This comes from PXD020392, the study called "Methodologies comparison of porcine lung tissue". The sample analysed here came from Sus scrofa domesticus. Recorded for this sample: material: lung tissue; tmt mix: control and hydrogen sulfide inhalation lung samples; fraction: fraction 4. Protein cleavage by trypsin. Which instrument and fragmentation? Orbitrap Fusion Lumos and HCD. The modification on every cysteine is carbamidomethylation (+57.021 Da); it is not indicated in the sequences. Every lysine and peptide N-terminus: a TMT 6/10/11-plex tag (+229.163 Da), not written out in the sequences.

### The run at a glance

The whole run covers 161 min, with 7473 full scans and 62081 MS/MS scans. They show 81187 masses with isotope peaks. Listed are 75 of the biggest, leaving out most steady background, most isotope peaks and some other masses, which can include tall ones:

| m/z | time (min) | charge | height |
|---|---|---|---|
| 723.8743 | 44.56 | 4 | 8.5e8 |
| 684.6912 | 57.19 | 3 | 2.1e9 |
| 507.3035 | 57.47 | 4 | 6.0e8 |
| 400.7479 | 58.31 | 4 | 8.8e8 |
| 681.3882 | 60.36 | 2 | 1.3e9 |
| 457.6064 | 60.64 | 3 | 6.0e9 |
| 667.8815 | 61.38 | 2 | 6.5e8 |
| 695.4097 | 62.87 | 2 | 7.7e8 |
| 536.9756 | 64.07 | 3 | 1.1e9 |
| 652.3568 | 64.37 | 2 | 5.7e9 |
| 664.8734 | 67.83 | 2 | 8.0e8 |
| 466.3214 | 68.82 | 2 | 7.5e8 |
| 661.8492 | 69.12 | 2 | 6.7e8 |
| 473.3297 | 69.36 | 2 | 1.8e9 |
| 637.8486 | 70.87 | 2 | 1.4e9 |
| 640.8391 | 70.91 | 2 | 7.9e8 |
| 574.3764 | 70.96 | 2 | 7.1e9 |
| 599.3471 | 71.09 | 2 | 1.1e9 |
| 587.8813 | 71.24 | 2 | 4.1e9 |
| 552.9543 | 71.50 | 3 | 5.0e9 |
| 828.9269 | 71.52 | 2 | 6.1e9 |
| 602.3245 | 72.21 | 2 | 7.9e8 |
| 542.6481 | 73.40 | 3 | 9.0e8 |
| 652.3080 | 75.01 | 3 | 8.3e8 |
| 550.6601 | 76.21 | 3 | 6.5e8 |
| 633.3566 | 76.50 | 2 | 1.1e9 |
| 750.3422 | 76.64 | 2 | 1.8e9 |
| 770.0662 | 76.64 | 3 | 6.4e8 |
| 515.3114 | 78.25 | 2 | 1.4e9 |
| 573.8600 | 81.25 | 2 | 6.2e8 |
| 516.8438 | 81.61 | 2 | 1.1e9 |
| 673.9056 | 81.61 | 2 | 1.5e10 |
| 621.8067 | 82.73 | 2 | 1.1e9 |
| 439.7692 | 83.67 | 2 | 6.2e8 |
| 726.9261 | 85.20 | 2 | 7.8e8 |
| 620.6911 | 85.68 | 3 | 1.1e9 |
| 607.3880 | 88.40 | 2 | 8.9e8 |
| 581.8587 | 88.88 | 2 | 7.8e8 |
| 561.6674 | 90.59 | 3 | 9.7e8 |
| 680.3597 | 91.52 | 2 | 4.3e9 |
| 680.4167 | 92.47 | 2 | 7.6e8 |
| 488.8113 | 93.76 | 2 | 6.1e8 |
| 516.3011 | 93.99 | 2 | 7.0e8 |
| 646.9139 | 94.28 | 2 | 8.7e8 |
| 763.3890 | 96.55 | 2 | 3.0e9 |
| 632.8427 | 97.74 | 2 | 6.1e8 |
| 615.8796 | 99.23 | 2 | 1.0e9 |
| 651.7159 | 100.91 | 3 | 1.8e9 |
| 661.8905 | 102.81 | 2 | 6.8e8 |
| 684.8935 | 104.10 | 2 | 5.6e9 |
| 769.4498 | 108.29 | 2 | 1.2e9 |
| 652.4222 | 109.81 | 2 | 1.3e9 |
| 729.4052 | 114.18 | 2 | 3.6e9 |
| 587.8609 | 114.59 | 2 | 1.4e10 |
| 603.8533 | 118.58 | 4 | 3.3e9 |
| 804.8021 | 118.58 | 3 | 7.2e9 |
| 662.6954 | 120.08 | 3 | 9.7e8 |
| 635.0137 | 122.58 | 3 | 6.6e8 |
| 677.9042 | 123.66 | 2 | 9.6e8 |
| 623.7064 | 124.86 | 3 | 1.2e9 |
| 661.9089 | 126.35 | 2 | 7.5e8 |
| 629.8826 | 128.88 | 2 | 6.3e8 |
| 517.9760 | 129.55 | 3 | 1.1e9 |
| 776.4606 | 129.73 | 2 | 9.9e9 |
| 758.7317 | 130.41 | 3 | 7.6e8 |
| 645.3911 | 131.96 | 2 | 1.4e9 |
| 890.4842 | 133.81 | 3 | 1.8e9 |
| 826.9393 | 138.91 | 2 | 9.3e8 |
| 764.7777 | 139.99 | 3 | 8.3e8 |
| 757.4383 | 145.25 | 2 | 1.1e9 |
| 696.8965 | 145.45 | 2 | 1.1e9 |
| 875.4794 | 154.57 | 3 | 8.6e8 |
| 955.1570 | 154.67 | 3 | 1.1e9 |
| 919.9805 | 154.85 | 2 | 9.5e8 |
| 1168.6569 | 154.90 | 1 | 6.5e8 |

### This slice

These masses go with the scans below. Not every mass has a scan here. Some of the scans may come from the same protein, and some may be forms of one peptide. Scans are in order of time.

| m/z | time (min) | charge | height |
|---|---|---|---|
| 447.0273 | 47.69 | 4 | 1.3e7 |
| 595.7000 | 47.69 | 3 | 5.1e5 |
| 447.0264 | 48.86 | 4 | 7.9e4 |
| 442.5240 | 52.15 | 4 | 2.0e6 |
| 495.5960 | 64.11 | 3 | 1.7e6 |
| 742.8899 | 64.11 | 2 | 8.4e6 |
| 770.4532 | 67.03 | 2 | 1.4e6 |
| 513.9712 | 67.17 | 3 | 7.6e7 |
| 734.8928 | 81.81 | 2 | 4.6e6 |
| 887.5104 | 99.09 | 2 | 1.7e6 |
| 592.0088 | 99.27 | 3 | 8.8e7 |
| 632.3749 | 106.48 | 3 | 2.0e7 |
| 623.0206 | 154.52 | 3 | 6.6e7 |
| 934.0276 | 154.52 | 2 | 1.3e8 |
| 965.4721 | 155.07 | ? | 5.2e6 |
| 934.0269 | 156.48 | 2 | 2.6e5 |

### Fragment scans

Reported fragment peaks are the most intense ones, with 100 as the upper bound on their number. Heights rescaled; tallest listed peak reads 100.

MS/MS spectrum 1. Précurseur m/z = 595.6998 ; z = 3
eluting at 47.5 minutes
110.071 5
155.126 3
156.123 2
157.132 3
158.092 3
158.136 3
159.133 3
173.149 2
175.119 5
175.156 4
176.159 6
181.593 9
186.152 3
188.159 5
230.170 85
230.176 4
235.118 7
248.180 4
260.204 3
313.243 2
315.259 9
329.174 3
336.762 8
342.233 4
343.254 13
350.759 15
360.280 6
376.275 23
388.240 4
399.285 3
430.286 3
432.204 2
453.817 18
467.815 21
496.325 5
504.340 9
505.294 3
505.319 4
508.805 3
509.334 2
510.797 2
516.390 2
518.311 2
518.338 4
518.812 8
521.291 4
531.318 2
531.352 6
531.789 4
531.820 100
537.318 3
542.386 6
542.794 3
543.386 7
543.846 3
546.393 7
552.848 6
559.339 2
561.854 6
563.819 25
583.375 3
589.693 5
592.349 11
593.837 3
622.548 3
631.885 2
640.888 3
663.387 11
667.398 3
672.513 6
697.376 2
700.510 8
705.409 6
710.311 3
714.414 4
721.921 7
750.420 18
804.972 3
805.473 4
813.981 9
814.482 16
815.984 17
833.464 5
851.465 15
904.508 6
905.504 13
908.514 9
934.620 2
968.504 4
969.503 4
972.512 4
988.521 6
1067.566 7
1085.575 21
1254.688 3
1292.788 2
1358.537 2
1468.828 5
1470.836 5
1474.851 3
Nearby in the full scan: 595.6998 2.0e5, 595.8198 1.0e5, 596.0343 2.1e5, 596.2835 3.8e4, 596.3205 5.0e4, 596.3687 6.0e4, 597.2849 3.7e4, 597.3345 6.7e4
Fragment ions:
376.275,y1
505.319,y2
592.349,y3
663.387,y4
750.420,y5
851.465,y6
988.521,y7
1085.575,y8
721.921,y9++
343.254,b1
700.510,b2
350.759,b2++
399.285,b3++
934.620,b4
467.815,b4++
518.338,b5++
561.854,b6++
640.888,b8++
705.409,b9++
1067.566,y8-H2O
509.334,b5-H2O++
552.848,b6-H2O++
631.885,b8-H2O++
315.259,a1
672.513,a2
589.693,precursor-H2O+++
110.071,imm(H)
230.170,whole tag
Peptide call: IKPHTSASEK
Estimated confidence: 0.99

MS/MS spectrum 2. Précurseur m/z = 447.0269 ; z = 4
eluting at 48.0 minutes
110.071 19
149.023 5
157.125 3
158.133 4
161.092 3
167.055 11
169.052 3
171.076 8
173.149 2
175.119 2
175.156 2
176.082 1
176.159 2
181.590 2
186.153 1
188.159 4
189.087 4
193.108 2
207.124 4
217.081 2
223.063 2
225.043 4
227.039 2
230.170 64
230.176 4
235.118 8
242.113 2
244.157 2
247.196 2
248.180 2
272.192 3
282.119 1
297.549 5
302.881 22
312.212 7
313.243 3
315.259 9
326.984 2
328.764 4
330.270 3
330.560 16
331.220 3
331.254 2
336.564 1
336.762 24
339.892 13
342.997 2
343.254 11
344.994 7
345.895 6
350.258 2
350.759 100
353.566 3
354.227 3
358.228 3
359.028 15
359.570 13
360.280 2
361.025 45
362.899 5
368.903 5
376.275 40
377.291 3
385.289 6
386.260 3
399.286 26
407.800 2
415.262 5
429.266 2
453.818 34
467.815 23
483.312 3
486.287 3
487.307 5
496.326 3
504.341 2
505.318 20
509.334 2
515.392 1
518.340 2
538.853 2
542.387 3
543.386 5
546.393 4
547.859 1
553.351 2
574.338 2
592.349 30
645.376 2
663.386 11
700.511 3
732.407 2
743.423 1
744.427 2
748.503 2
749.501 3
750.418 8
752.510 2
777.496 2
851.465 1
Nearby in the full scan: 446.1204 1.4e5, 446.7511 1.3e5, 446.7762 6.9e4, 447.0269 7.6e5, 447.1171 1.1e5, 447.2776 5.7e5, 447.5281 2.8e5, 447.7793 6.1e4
The same neutral mass as scan 1, in a different charge state. The peaks in common include scan 1's b4++, b5++, y1, y2, y3, y4, y5 and y6.
Fragment ions:
376.275,y1
505.318,y2
592.349,y3
663.386,y4
750.418,y5
851.465,y6
343.254,b1
700.511,b2
350.759,b2++
399.286,b3++
467.815,b4++
312.212,b4+++
518.340,b5++
345.895,b5+++
487.307,y2-H2O
244.157,y2-H2O++
574.338,y3-H2O
645.376,y4-H2O
732.407,y5-H2O
509.334,b5-H2O++
315.259,a1
161.092,int(TS-CO)
171.076,int(TS-H2O)
189.087,int(TS)
207.124,int(PH-CO)
217.081,int(SE)
235.118,int(PH)
110.071,imm(H)
230.170,whole tag
Peptide call: IKPHTSASEK
Estimated confidence: 0.99

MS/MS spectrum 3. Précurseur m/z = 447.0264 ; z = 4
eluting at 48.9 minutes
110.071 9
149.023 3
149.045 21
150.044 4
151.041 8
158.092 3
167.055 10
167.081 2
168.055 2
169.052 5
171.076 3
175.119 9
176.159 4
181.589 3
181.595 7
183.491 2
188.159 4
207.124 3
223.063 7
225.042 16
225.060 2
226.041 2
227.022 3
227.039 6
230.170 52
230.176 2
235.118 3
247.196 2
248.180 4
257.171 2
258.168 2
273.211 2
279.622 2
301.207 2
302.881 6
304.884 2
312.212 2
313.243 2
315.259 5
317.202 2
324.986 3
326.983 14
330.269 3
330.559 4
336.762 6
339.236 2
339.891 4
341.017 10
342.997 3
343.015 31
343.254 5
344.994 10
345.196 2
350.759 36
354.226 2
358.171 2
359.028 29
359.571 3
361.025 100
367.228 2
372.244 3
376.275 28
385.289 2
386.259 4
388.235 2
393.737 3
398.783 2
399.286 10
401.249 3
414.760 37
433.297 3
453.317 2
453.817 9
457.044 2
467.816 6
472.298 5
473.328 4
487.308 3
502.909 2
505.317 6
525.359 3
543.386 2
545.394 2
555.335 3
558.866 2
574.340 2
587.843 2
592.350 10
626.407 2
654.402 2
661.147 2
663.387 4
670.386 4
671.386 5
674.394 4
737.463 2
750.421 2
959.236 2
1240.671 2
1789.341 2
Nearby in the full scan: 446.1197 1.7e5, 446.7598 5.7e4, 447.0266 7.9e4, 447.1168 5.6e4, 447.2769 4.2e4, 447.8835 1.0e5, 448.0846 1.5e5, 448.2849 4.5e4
Same neutral mass as scan 1, in a different charge state. The peaks in common include that scan's b2++, b3++, b4++, y1, y2, y3, y4 and y5.
Fragment ions:
376.275,y1
505.317,y2
592.350,y3
663.387,y4
750.421,y5
343.254,b1
350.759,b2++
399.286,b3++
467.816,b4++
312.212,b4+++
487.308,y2-H2O
574.340,y3-H2O
315.259,a1
110.071,imm(H)
230.170,whole tag
Peptide call: IKPHTSASEK
Estimated confidence: 0.99

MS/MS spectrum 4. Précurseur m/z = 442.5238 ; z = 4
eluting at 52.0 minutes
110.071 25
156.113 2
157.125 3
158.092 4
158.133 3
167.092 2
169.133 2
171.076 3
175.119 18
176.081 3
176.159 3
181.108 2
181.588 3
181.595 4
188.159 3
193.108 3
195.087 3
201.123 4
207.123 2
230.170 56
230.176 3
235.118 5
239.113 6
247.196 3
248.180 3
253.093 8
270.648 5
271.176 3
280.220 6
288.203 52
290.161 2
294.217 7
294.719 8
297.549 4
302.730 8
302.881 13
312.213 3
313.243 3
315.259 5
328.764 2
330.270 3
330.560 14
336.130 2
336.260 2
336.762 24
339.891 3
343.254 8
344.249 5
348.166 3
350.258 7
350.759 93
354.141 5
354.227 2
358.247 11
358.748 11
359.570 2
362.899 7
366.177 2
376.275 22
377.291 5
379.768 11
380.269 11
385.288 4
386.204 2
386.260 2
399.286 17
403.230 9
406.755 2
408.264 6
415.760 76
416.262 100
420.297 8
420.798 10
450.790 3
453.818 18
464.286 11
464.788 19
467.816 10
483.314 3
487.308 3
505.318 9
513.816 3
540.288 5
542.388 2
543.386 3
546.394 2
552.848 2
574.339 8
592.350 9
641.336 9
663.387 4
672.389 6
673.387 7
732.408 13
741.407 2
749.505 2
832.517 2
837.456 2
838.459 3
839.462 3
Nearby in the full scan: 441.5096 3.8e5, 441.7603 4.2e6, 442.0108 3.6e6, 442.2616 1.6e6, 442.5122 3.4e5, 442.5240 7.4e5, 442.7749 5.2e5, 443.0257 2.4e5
Compared with scan 3, this peptide measures about 18.01 Da lighter. The peaks in common include scan 3's b2++, b3++, b4++, b4+++, y1, y2, y3 and y4. Moved by the same mass: that scan's y5 to 732.408.
Fragment ions:
376.275,y1
505.318,y2
592.350,y3
663.387,y4
732.408,y5
343.254,b1
350.759,b2++
399.286,b3++
467.816,b4++
312.213,b4+++
552.848,b6++
487.308,y2-H2O
574.339,y3-H2O
315.259,a1
110.071,imm(H)
230.170,whole tag
Peptide call: IKPHTS(-18.01)ASEK
Estimated confidence: 0.85
Other possibilities: none of these (0.15)

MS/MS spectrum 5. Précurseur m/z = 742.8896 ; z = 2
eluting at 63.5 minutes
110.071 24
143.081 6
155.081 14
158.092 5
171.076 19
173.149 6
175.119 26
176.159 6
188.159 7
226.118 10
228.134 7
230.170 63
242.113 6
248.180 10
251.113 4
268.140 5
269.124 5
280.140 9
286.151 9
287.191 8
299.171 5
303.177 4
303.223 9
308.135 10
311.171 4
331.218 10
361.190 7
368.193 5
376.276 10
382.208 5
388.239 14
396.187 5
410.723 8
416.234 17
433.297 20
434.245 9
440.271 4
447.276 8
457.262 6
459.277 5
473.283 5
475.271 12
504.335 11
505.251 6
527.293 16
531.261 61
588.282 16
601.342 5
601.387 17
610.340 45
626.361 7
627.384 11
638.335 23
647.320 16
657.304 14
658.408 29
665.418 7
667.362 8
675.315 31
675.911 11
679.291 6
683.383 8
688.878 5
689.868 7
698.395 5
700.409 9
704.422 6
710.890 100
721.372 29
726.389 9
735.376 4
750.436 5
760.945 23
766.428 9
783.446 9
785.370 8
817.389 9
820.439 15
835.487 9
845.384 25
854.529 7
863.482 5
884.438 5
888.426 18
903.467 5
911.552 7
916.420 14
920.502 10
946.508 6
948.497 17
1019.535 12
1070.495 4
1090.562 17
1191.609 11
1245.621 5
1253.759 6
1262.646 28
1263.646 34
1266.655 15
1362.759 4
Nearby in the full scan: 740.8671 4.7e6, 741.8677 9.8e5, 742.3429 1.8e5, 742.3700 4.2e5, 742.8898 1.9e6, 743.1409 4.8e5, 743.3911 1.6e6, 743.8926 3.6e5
Fragment ions:
175.119,y1
303.177,y2
473.283,y4
601.342,y5
700.409,y6
331.218,b1
388.239,b2
475.271,b3
638.335,b4
785.370,b5
884.438,b6
158.092,y1-NH3
286.151,y2-NH3
683.383,y6-NH3
783.446,y7-CH4SO
946.508,y8-CH4SO
1090.562,y10-CH4SO
457.262,b3-H2O
721.372,b5-CH4SO
820.439,b6-CH4SO
948.497,b7-CH4SO
1019.535,b8-CH4SO
303.223,a1
447.276,a3
610.340,a4
710.890,precursor-CH4SO++
230.170,whole tag
Peptide call: TGSYM(+15.99)VQAVQR
Estimated confidence: 0.90

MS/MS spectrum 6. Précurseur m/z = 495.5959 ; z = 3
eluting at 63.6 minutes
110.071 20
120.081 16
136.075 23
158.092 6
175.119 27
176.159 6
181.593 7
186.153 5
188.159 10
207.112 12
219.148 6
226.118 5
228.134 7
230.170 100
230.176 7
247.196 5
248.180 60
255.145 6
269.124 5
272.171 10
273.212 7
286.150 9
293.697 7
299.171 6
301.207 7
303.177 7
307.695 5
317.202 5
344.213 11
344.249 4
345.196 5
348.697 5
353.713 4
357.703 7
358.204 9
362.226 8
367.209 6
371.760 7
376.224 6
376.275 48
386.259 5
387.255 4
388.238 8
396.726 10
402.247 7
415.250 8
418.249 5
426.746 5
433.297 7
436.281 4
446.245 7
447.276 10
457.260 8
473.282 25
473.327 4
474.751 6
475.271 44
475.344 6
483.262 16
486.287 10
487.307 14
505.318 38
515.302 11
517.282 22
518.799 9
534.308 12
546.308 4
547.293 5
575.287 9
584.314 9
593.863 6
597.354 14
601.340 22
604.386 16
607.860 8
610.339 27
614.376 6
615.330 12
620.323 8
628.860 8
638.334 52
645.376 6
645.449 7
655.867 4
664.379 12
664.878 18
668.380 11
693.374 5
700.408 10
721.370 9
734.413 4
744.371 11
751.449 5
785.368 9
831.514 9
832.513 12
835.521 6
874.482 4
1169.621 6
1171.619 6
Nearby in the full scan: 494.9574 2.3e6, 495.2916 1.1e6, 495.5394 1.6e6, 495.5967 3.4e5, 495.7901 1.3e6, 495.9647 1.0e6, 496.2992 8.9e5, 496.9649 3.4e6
The same neutral mass as scan 5, in a different charge state and at about the same time. Recurring here: that scan's b3, b4, b5, y1, y2, y4, y5 and y6.
Fragment ions:
175.119,y1
303.177,y2
402.247,y3
473.282,y4
601.340,y5
700.408,y6
388.238,b2
475.271,b3
638.334,b4
785.368,b5
158.092,y1-NH3
286.150,y2-NH3
584.314,y5-NH3
457.260,b3-H2O
620.323,b4-H2O
721.370,b5-CH4SO
447.276,a3
610.339,a4
299.171,int(VQA)
136.075,imm(Y)
230.170,whole tag
Peptide call: TGSYM(+15.99)VQAVQR
Estimated confidence: 0.99

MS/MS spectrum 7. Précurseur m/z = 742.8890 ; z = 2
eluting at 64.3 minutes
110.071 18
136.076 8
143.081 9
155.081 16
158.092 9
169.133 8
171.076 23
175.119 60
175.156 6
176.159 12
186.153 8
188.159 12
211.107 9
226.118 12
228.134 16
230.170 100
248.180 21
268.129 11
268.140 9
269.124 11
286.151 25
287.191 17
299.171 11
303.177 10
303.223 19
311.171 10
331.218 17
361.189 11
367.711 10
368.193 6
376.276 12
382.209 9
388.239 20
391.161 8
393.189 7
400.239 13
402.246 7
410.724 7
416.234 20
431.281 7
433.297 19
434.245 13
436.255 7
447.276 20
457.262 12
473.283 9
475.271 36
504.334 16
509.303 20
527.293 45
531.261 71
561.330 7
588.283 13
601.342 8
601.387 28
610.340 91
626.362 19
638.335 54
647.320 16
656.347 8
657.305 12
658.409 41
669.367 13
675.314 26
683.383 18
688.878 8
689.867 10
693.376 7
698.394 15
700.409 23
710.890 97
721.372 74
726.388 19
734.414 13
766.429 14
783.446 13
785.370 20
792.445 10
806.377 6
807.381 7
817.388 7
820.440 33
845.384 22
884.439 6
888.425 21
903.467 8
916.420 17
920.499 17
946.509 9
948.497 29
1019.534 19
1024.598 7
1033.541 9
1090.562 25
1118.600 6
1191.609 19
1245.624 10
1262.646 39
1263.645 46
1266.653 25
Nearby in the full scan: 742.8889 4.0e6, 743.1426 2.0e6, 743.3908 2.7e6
Same precursor as scan 5. The peaks in common include that scan's b4, b5, b6, y1, y2, y4, y5 and y6.
Fragment ions:
175.119,y1
303.177,y2
402.246,y3
473.283,y4
601.342,y5
700.409,y6
331.218,b1
388.239,b2
475.271,b3
638.335,b4
785.370,b5
884.439,b6
158.092,y1-NH3
286.151,y2-NH3
683.383,y6-NH3
783.446,y7-CH4SO
946.509,y8-CH4SO
1033.541,y9-CH4SO
1090.562,y10-CH4SO
457.262,b3-H2O
721.372,b5-CH4SO
820.440,b6-CH4SO
948.497,b7-CH4SO
1019.534,b8-CH4SO
1118.600,b9-CH4SO
303.223,a1
447.276,a3
610.340,a4
710.890,precursor-CH4SO++
136.076,imm(Y)
230.170,whole tag
Peptide call: TGSYM(+15.99)VQAVQR
Estimated confidence: 0.99

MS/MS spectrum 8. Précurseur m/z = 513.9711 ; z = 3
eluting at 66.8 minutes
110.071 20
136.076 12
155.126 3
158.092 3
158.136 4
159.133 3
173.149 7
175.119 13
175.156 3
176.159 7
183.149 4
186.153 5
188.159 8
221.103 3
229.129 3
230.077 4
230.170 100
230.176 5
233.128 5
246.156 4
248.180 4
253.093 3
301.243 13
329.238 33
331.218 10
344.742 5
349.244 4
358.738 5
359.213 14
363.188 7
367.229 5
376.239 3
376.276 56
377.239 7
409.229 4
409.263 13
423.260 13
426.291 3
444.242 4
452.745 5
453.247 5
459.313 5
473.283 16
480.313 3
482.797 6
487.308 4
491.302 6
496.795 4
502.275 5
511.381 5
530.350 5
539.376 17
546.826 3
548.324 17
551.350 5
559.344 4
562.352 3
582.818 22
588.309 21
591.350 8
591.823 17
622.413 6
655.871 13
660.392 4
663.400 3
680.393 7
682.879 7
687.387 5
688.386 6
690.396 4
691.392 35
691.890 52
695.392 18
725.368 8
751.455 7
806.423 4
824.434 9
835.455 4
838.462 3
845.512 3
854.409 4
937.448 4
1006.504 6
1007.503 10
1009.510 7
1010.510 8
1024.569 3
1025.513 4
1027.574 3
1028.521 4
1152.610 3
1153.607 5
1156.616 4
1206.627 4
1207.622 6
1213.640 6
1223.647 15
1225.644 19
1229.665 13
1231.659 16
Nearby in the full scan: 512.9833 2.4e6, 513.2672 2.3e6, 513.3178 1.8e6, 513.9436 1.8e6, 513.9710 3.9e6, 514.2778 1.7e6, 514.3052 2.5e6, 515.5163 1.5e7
Fragment ions:
376.276,y1
491.302,y2
246.156,y2++
548.324,y3
695.392,y4
824.434,y5
591.350,y6++
359.213,b1
358.738,b2++
845.512,b3
423.260,b3++
496.795,b4++
582.818,b6++
806.423,y5-H2O
331.218,a1
230.170,whole tag
Peptide call: EKEFGDK
Estimated confidence: 0.99

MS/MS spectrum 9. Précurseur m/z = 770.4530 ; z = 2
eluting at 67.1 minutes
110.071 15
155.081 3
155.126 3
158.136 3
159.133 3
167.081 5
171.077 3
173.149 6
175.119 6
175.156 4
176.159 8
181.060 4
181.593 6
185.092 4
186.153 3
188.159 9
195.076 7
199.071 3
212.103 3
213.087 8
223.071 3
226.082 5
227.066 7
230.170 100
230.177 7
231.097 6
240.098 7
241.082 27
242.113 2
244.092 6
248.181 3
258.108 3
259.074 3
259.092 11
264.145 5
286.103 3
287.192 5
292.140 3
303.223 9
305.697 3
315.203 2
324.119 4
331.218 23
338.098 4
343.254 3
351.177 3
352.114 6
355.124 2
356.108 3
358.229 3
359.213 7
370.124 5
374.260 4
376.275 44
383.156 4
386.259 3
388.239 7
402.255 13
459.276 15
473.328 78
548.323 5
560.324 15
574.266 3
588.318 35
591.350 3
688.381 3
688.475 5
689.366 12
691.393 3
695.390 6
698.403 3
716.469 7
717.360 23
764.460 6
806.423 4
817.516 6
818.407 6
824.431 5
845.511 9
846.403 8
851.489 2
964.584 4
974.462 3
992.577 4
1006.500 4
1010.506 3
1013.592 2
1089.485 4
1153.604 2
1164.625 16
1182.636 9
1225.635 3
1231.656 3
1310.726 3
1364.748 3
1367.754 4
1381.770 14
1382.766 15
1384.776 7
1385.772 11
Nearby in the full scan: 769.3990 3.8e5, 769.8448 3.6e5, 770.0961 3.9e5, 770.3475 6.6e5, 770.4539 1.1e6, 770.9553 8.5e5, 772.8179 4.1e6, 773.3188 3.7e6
Same neutral mass as scan 8, in a different charge state and at about the same time. The peaks in common include that scan's b1, b3, y1, y3, y4, y5 and y6++.
Fragment ions:
376.275,y1
548.323,y3
695.390,y4
824.431,y5
591.350,y6++
359.213,b1
716.469,b2
845.511,b3
992.577,b4
1164.625,b6
806.423,y5-H2O
331.218,a1
688.475,a2
817.516,a3
964.584,a4
230.170,whole tag
Peptide call: EKEFGDK
Estimated confidence: 0.95
Another precursor seems to contribute: TAGEEEQDQEEEEEM(+15.99)TDSPGHPK/4 at m/z 769.85, with b2 402.255, b3 459.276, y2 473.328, b4 588.318, b5 717.360, y5 764.460, b6 846.403, y6 851.489, b7 974.462, b8 1089.485

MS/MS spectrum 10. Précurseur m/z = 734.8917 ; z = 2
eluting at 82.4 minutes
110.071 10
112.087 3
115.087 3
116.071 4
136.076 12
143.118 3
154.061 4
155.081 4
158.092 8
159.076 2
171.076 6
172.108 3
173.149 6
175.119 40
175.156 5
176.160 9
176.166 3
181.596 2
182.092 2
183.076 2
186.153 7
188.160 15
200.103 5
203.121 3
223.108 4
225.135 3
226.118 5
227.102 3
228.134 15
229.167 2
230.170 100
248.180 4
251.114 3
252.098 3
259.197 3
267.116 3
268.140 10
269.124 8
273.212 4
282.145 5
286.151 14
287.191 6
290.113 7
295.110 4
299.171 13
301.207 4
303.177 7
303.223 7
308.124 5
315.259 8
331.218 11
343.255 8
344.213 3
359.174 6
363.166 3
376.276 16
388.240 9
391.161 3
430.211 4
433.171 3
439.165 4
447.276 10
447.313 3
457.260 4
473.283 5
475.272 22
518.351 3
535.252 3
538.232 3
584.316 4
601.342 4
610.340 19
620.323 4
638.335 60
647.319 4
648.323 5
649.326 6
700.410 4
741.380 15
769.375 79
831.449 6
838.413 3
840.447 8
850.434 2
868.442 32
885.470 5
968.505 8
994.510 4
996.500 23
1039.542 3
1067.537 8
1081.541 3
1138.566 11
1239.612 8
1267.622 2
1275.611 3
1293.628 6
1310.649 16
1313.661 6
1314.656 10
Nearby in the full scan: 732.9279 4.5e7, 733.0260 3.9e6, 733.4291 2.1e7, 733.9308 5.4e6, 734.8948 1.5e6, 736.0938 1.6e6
Against scan 7, the neutral mass is about 15.99 Da lighter. The peaks in common include that scan's b2, b3, b4, y1, y2, y4, y5 and y6. Shifted by that mass: that scan's b5 to 769.375, b6 to 868.442.
Fragment ions:
175.119,y1
303.177,y2
473.283,y4
601.342,y5
700.410,y6
831.449,y7
994.510,y8
1081.541,y9
1138.566,y10
331.218,b1
388.240,b2
475.272,b3
638.335,b4
769.375,b5
868.442,b6
996.500,b7
1067.537,b8
158.092,y1-NH3
286.151,y2-NH3
584.316,y5-NH3
457.260,b3-H2O
620.323,b4-H2O
850.434,b6-H2O
303.223,a1
447.276,a3
610.340,a4
741.380,a5
840.447,a6
968.505,a7
1039.542,a8
172.108,int(QA-CO)
200.103,int(QA)
228.134,int(VQ)
267.116,int(YM-CO)
290.113,int(GSY-H2O)
295.110,int(YM)
299.171,int(VQA)
308.124,int(GSY)
359.174,int(MVQ)
430.211,int(MVQA)
439.165,int(GSYM)
112.087,imm(R-NH3)
136.076,imm(Y)
230.170,whole tag
Peptide call: TGSYMVQAVQR
Estimated confidence: 0.99

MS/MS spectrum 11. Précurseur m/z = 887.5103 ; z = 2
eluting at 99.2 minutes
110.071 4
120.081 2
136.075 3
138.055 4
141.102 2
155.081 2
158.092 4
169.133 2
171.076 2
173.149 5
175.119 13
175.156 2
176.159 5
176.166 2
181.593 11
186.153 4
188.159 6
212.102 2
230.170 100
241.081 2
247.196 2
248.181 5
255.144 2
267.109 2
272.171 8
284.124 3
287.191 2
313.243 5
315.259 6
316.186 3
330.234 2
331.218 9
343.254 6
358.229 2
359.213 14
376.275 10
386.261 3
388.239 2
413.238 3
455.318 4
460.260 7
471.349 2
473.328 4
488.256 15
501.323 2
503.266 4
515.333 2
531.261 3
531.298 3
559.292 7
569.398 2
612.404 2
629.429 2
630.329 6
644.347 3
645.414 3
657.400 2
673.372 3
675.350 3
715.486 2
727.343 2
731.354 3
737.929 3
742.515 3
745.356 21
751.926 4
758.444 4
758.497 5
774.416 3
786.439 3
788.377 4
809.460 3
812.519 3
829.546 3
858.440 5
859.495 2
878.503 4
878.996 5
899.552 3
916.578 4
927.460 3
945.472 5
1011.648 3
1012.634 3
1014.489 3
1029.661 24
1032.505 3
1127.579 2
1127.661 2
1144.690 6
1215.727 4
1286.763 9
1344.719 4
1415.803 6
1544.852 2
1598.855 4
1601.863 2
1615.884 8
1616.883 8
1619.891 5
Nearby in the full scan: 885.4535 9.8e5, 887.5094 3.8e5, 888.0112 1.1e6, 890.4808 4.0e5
Fragment ions:
175.119,y1
272.171,y2
629.429,y3
742.515,y4
829.546,y5
916.578,y6
1029.661,y7
515.333,y7++
1144.690,y8
1215.727,y9
1286.763,y10
1415.803,y11
359.213,b1
488.256,b2
559.292,b3
630.329,b4
745.356,b5
858.440,b6
945.472,b7
1032.505,b8
751.926,b10++
158.092,y1-NH3
255.144,y2-NH3
612.404,y3-NH3
812.519,y5-NH3
899.552,y6-NH3
1011.648,y7-H2O
1012.634,y7-NH3
1127.661,y8-NH3
727.343,b5-H2O
927.460,b7-H2O
1014.489,b8-H2O
1127.579,b9-H2O
331.218,a1
460.260,a2
531.298,a3
878.503,precursor-H2O++
878.996,precursor-NH3++
455.318,int(KP)
471.349,int(LK)
645.414,int(SSLK)
230.170,whole tag
Peptide call: EEAADLSSLKPR
Estimated confidence: 0.99

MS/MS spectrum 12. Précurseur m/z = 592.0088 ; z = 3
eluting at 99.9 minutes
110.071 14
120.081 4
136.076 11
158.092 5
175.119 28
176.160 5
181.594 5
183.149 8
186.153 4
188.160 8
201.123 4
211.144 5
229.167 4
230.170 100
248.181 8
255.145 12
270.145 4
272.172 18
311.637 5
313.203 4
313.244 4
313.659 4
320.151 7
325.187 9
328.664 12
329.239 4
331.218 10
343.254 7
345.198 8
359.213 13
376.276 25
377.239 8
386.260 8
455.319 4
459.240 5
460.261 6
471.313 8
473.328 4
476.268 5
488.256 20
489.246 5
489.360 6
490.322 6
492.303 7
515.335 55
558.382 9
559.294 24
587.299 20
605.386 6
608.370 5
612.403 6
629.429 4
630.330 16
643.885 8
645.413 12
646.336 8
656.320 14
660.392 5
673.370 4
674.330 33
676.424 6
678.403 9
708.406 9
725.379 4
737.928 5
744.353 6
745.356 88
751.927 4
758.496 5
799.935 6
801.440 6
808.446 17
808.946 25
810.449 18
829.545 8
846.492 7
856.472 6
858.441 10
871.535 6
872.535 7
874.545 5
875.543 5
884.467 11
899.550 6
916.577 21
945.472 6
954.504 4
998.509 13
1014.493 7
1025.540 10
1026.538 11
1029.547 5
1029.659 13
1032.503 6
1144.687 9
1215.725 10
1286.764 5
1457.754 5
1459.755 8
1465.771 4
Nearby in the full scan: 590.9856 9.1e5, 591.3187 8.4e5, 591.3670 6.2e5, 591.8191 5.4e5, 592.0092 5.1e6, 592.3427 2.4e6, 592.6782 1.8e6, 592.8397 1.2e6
The same neutral mass as scan 11, in a different charge state. Shared peaks include that scan's y3, y5, y6, y7, y7++, y8, y9 and y10.
Fragment ions:
175.119,y1
272.172,y2
629.429,y3
829.545,y5
916.577,y6
1029.659,y7
515.335,y7++
1144.687,y8
1215.725,y9
608.370,y9++
1286.764,y10
643.885,y10++
708.406,y11++
359.213,b1
488.256,b2
559.294,b3
630.330,b4
745.356,b5
858.441,b6
945.472,b7
1032.503,b8
751.927,b10++
158.092,y1-NH3
255.145,y2-NH3
612.403,y3-NH3
899.550,y6-NH3
1014.493,b8-H2O
331.218,a1
460.261,a2
558.382,int(SLK)
645.413,int(SSLK)
230.170,whole tag
Peptide call: EEAADLSSLKPR
Estimated confidence: 0.99

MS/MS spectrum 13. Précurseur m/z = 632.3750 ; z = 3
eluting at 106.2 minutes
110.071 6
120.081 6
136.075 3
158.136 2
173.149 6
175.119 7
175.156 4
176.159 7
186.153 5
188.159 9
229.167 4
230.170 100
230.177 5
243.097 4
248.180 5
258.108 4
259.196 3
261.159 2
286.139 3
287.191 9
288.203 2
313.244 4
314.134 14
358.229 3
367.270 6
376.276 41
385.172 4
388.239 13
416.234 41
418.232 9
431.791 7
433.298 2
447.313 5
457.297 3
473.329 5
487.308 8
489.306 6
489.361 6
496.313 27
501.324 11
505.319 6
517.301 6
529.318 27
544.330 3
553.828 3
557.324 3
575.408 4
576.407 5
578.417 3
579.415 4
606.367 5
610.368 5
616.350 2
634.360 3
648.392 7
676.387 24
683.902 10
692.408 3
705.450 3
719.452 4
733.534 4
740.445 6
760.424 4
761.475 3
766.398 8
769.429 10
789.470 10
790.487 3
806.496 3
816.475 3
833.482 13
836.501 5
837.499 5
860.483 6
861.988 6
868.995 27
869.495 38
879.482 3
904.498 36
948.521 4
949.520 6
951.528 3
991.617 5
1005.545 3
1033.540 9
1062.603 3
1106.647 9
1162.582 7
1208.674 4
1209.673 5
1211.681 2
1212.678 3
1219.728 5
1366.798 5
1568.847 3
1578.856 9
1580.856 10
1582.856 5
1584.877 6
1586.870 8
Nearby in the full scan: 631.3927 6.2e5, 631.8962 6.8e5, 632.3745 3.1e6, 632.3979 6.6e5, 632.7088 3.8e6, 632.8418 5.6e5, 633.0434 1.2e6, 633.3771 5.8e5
Fragment ions:
376.276,y1
733.534,y2
367.270,y2++
431.791,y3++
991.617,y4
496.313,y4++
1106.647,y5
553.828,y5++
1219.728,y6
610.368,y6++
1366.798,y7
683.902,y7++
740.445,y8++
287.191,b1
416.234,b2
529.318,b3
676.387,b4
789.470,b5
904.498,b6
1033.540,b7
1162.582,b8
760.424,b9++
487.308,y4-H2O++
259.196,a1
388.239,a2
501.324,a3
648.392,a4
761.475,a5
1005.545,a7
261.159,int(IF)
616.350,int(EEK)
120.081,imm(F)
230.170,whole tag
Peptide call: GEIFLDEEKK
Estimated confidence: 0.99

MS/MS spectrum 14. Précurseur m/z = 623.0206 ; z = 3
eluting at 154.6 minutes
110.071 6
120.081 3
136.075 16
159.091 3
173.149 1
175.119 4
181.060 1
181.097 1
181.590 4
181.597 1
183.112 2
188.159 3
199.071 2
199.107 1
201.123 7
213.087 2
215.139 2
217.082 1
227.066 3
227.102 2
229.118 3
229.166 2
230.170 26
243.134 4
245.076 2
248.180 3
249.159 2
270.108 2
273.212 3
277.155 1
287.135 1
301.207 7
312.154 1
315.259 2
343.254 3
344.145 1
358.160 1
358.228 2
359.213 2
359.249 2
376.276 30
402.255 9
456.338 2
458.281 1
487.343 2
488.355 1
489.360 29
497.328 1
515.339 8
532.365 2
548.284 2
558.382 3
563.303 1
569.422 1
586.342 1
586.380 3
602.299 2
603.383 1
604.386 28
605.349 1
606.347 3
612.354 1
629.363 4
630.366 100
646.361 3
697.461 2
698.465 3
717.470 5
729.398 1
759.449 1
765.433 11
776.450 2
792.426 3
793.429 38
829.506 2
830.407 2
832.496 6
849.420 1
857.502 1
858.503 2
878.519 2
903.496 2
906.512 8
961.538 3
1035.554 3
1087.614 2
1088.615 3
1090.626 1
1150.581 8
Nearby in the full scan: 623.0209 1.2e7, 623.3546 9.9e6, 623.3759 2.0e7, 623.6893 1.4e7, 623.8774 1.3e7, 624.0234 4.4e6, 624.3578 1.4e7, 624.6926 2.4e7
Fragment ions:
376.276,y1
489.360,y2
604.386,y3
717.470,y4
832.496,y5
961.538,y6
301.207,b1
402.255,b2
515.339,b3
630.366,b4
793.429,b5
906.512,b6
1035.554,b7
1150.581,b8
359.249,y1-NH3
586.380,y3-H2O
497.328,b3-H2O
612.354,b4-H2O
273.212,a1
487.343,a3
765.433,a5
878.519,a6
201.123,int(LD-CO)
215.139,int(TL)
217.082,int(ED-CO)
227.066,int(ED-H2O)
229.118,int(LD)
243.134,int(LE)
245.076,int(ED)
249.159,int(YL-CO)
277.155,int(YL)
344.145,int(DID)
358.160,int(LED)
136.075,imm(Y)
230.170,whole tag
Peptide call: ATLDYLEDIDLK
Estimated confidence: 0.99
Another precursor seems to contribute: LIIEMLER/2 at m/z 623.38, with y1 175.119, b2 456.338, y4 548.284, b3 569.422, b4 698.465, b5 829.506, y7 903.496

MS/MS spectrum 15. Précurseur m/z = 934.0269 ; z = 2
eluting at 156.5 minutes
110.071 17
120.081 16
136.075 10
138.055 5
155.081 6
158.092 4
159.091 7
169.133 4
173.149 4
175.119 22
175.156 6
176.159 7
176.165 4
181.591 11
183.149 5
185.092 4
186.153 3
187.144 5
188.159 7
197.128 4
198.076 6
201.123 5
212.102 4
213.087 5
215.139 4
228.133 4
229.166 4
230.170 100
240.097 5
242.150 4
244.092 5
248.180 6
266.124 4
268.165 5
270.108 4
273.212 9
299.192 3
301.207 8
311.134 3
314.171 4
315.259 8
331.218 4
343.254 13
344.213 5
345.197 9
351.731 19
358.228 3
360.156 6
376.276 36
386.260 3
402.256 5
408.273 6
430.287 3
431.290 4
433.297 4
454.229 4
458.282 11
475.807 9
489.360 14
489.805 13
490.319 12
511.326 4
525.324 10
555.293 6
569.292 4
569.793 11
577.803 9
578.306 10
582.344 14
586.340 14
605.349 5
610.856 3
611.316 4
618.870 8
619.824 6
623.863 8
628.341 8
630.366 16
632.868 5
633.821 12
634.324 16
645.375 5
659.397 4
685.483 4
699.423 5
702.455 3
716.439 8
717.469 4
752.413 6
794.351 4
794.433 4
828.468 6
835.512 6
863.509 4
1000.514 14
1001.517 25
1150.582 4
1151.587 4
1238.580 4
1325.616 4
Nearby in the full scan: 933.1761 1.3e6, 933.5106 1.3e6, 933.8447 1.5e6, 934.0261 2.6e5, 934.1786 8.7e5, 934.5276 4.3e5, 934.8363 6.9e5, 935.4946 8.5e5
Same neutral mass as scan 14, in a different charge state, but 2 min later. Shared peaks include that scan's b1, b2, b4, b8, y1, y2 and y4.
Fragment ions:
376.276,y1
489.360,y2
717.469,y4
301.207,b1
402.256,b2
630.366,b4
1150.582,b8
273.212,a1
136.075,imm(Y)
230.170,whole tag
1151.587,b8 isotope
Peptide call: ATLDYLEDIDLK
Estimated confidence: 0.90
Another precursor seems to contribute: IDQLEGDHQLIQEALIFDNK/3 at m/z 933.18, with b2 458.282, y2 490.319, b3 586.340, y3 605.349, b4 699.423, y4 752.413, b5 828.468, b7 1000.514

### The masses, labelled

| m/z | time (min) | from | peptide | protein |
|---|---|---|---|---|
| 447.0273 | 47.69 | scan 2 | IKPHTSASEK | PRXL2A |
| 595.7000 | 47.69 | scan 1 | IKPHTSASEK | PRXL2A |
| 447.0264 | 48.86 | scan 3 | IKPHTSASEK | PRXL2A |
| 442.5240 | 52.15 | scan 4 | IKPHTS(-18.01)ASEK | PRXL2A |
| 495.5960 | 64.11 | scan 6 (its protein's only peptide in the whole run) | TGSYM(+15.99)VQAVQR | Intercellular adhesion molecule N-terminal domain-containing protein (A0A8D1NX44) (rests on one peptide) |
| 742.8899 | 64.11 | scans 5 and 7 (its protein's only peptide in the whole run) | TGSYM(+15.99)VQAVQR | Intercellular adhesion molecule N-terminal domain-containing protein (A0A8D1NX44) (rests on one peptide) |
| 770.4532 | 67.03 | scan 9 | EKEFGDK | PRXL2A |
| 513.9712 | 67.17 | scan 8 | EKEFGDK | PRXL2A |
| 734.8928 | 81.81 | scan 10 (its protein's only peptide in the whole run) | TGSYMVQAVQR | Intercellular adhesion molecule N-terminal domain-containing protein (A0A8D1NX44) (rests on one peptide) |
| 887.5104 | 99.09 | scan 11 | EEAADLSSLKPR | PRXL2A |
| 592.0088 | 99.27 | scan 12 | EEAADLSSLKPR | PRXL2A |
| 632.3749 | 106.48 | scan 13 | GEIFLDEEKK | PRXL2A |
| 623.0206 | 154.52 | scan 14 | ATLDYLEDIDLK | PRXL2A |
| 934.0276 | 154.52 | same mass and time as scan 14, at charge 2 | ATLDYLEDIDLK | PRXL2A |
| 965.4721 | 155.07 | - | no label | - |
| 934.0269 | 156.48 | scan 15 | ATLDYLEDIDLK | PRXL2A |

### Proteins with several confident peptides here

- Scans 1, 2, 3, 4, 8, 9, 11, 12, 13, 14 and 15: 5 peptides of Peroxiredoxin-like 2A (PRXL2A, A0A4X1SGY1). These scans cover residues 46-57, 92-103, 132-141, 202-208 and 221-230 of its 231 residues.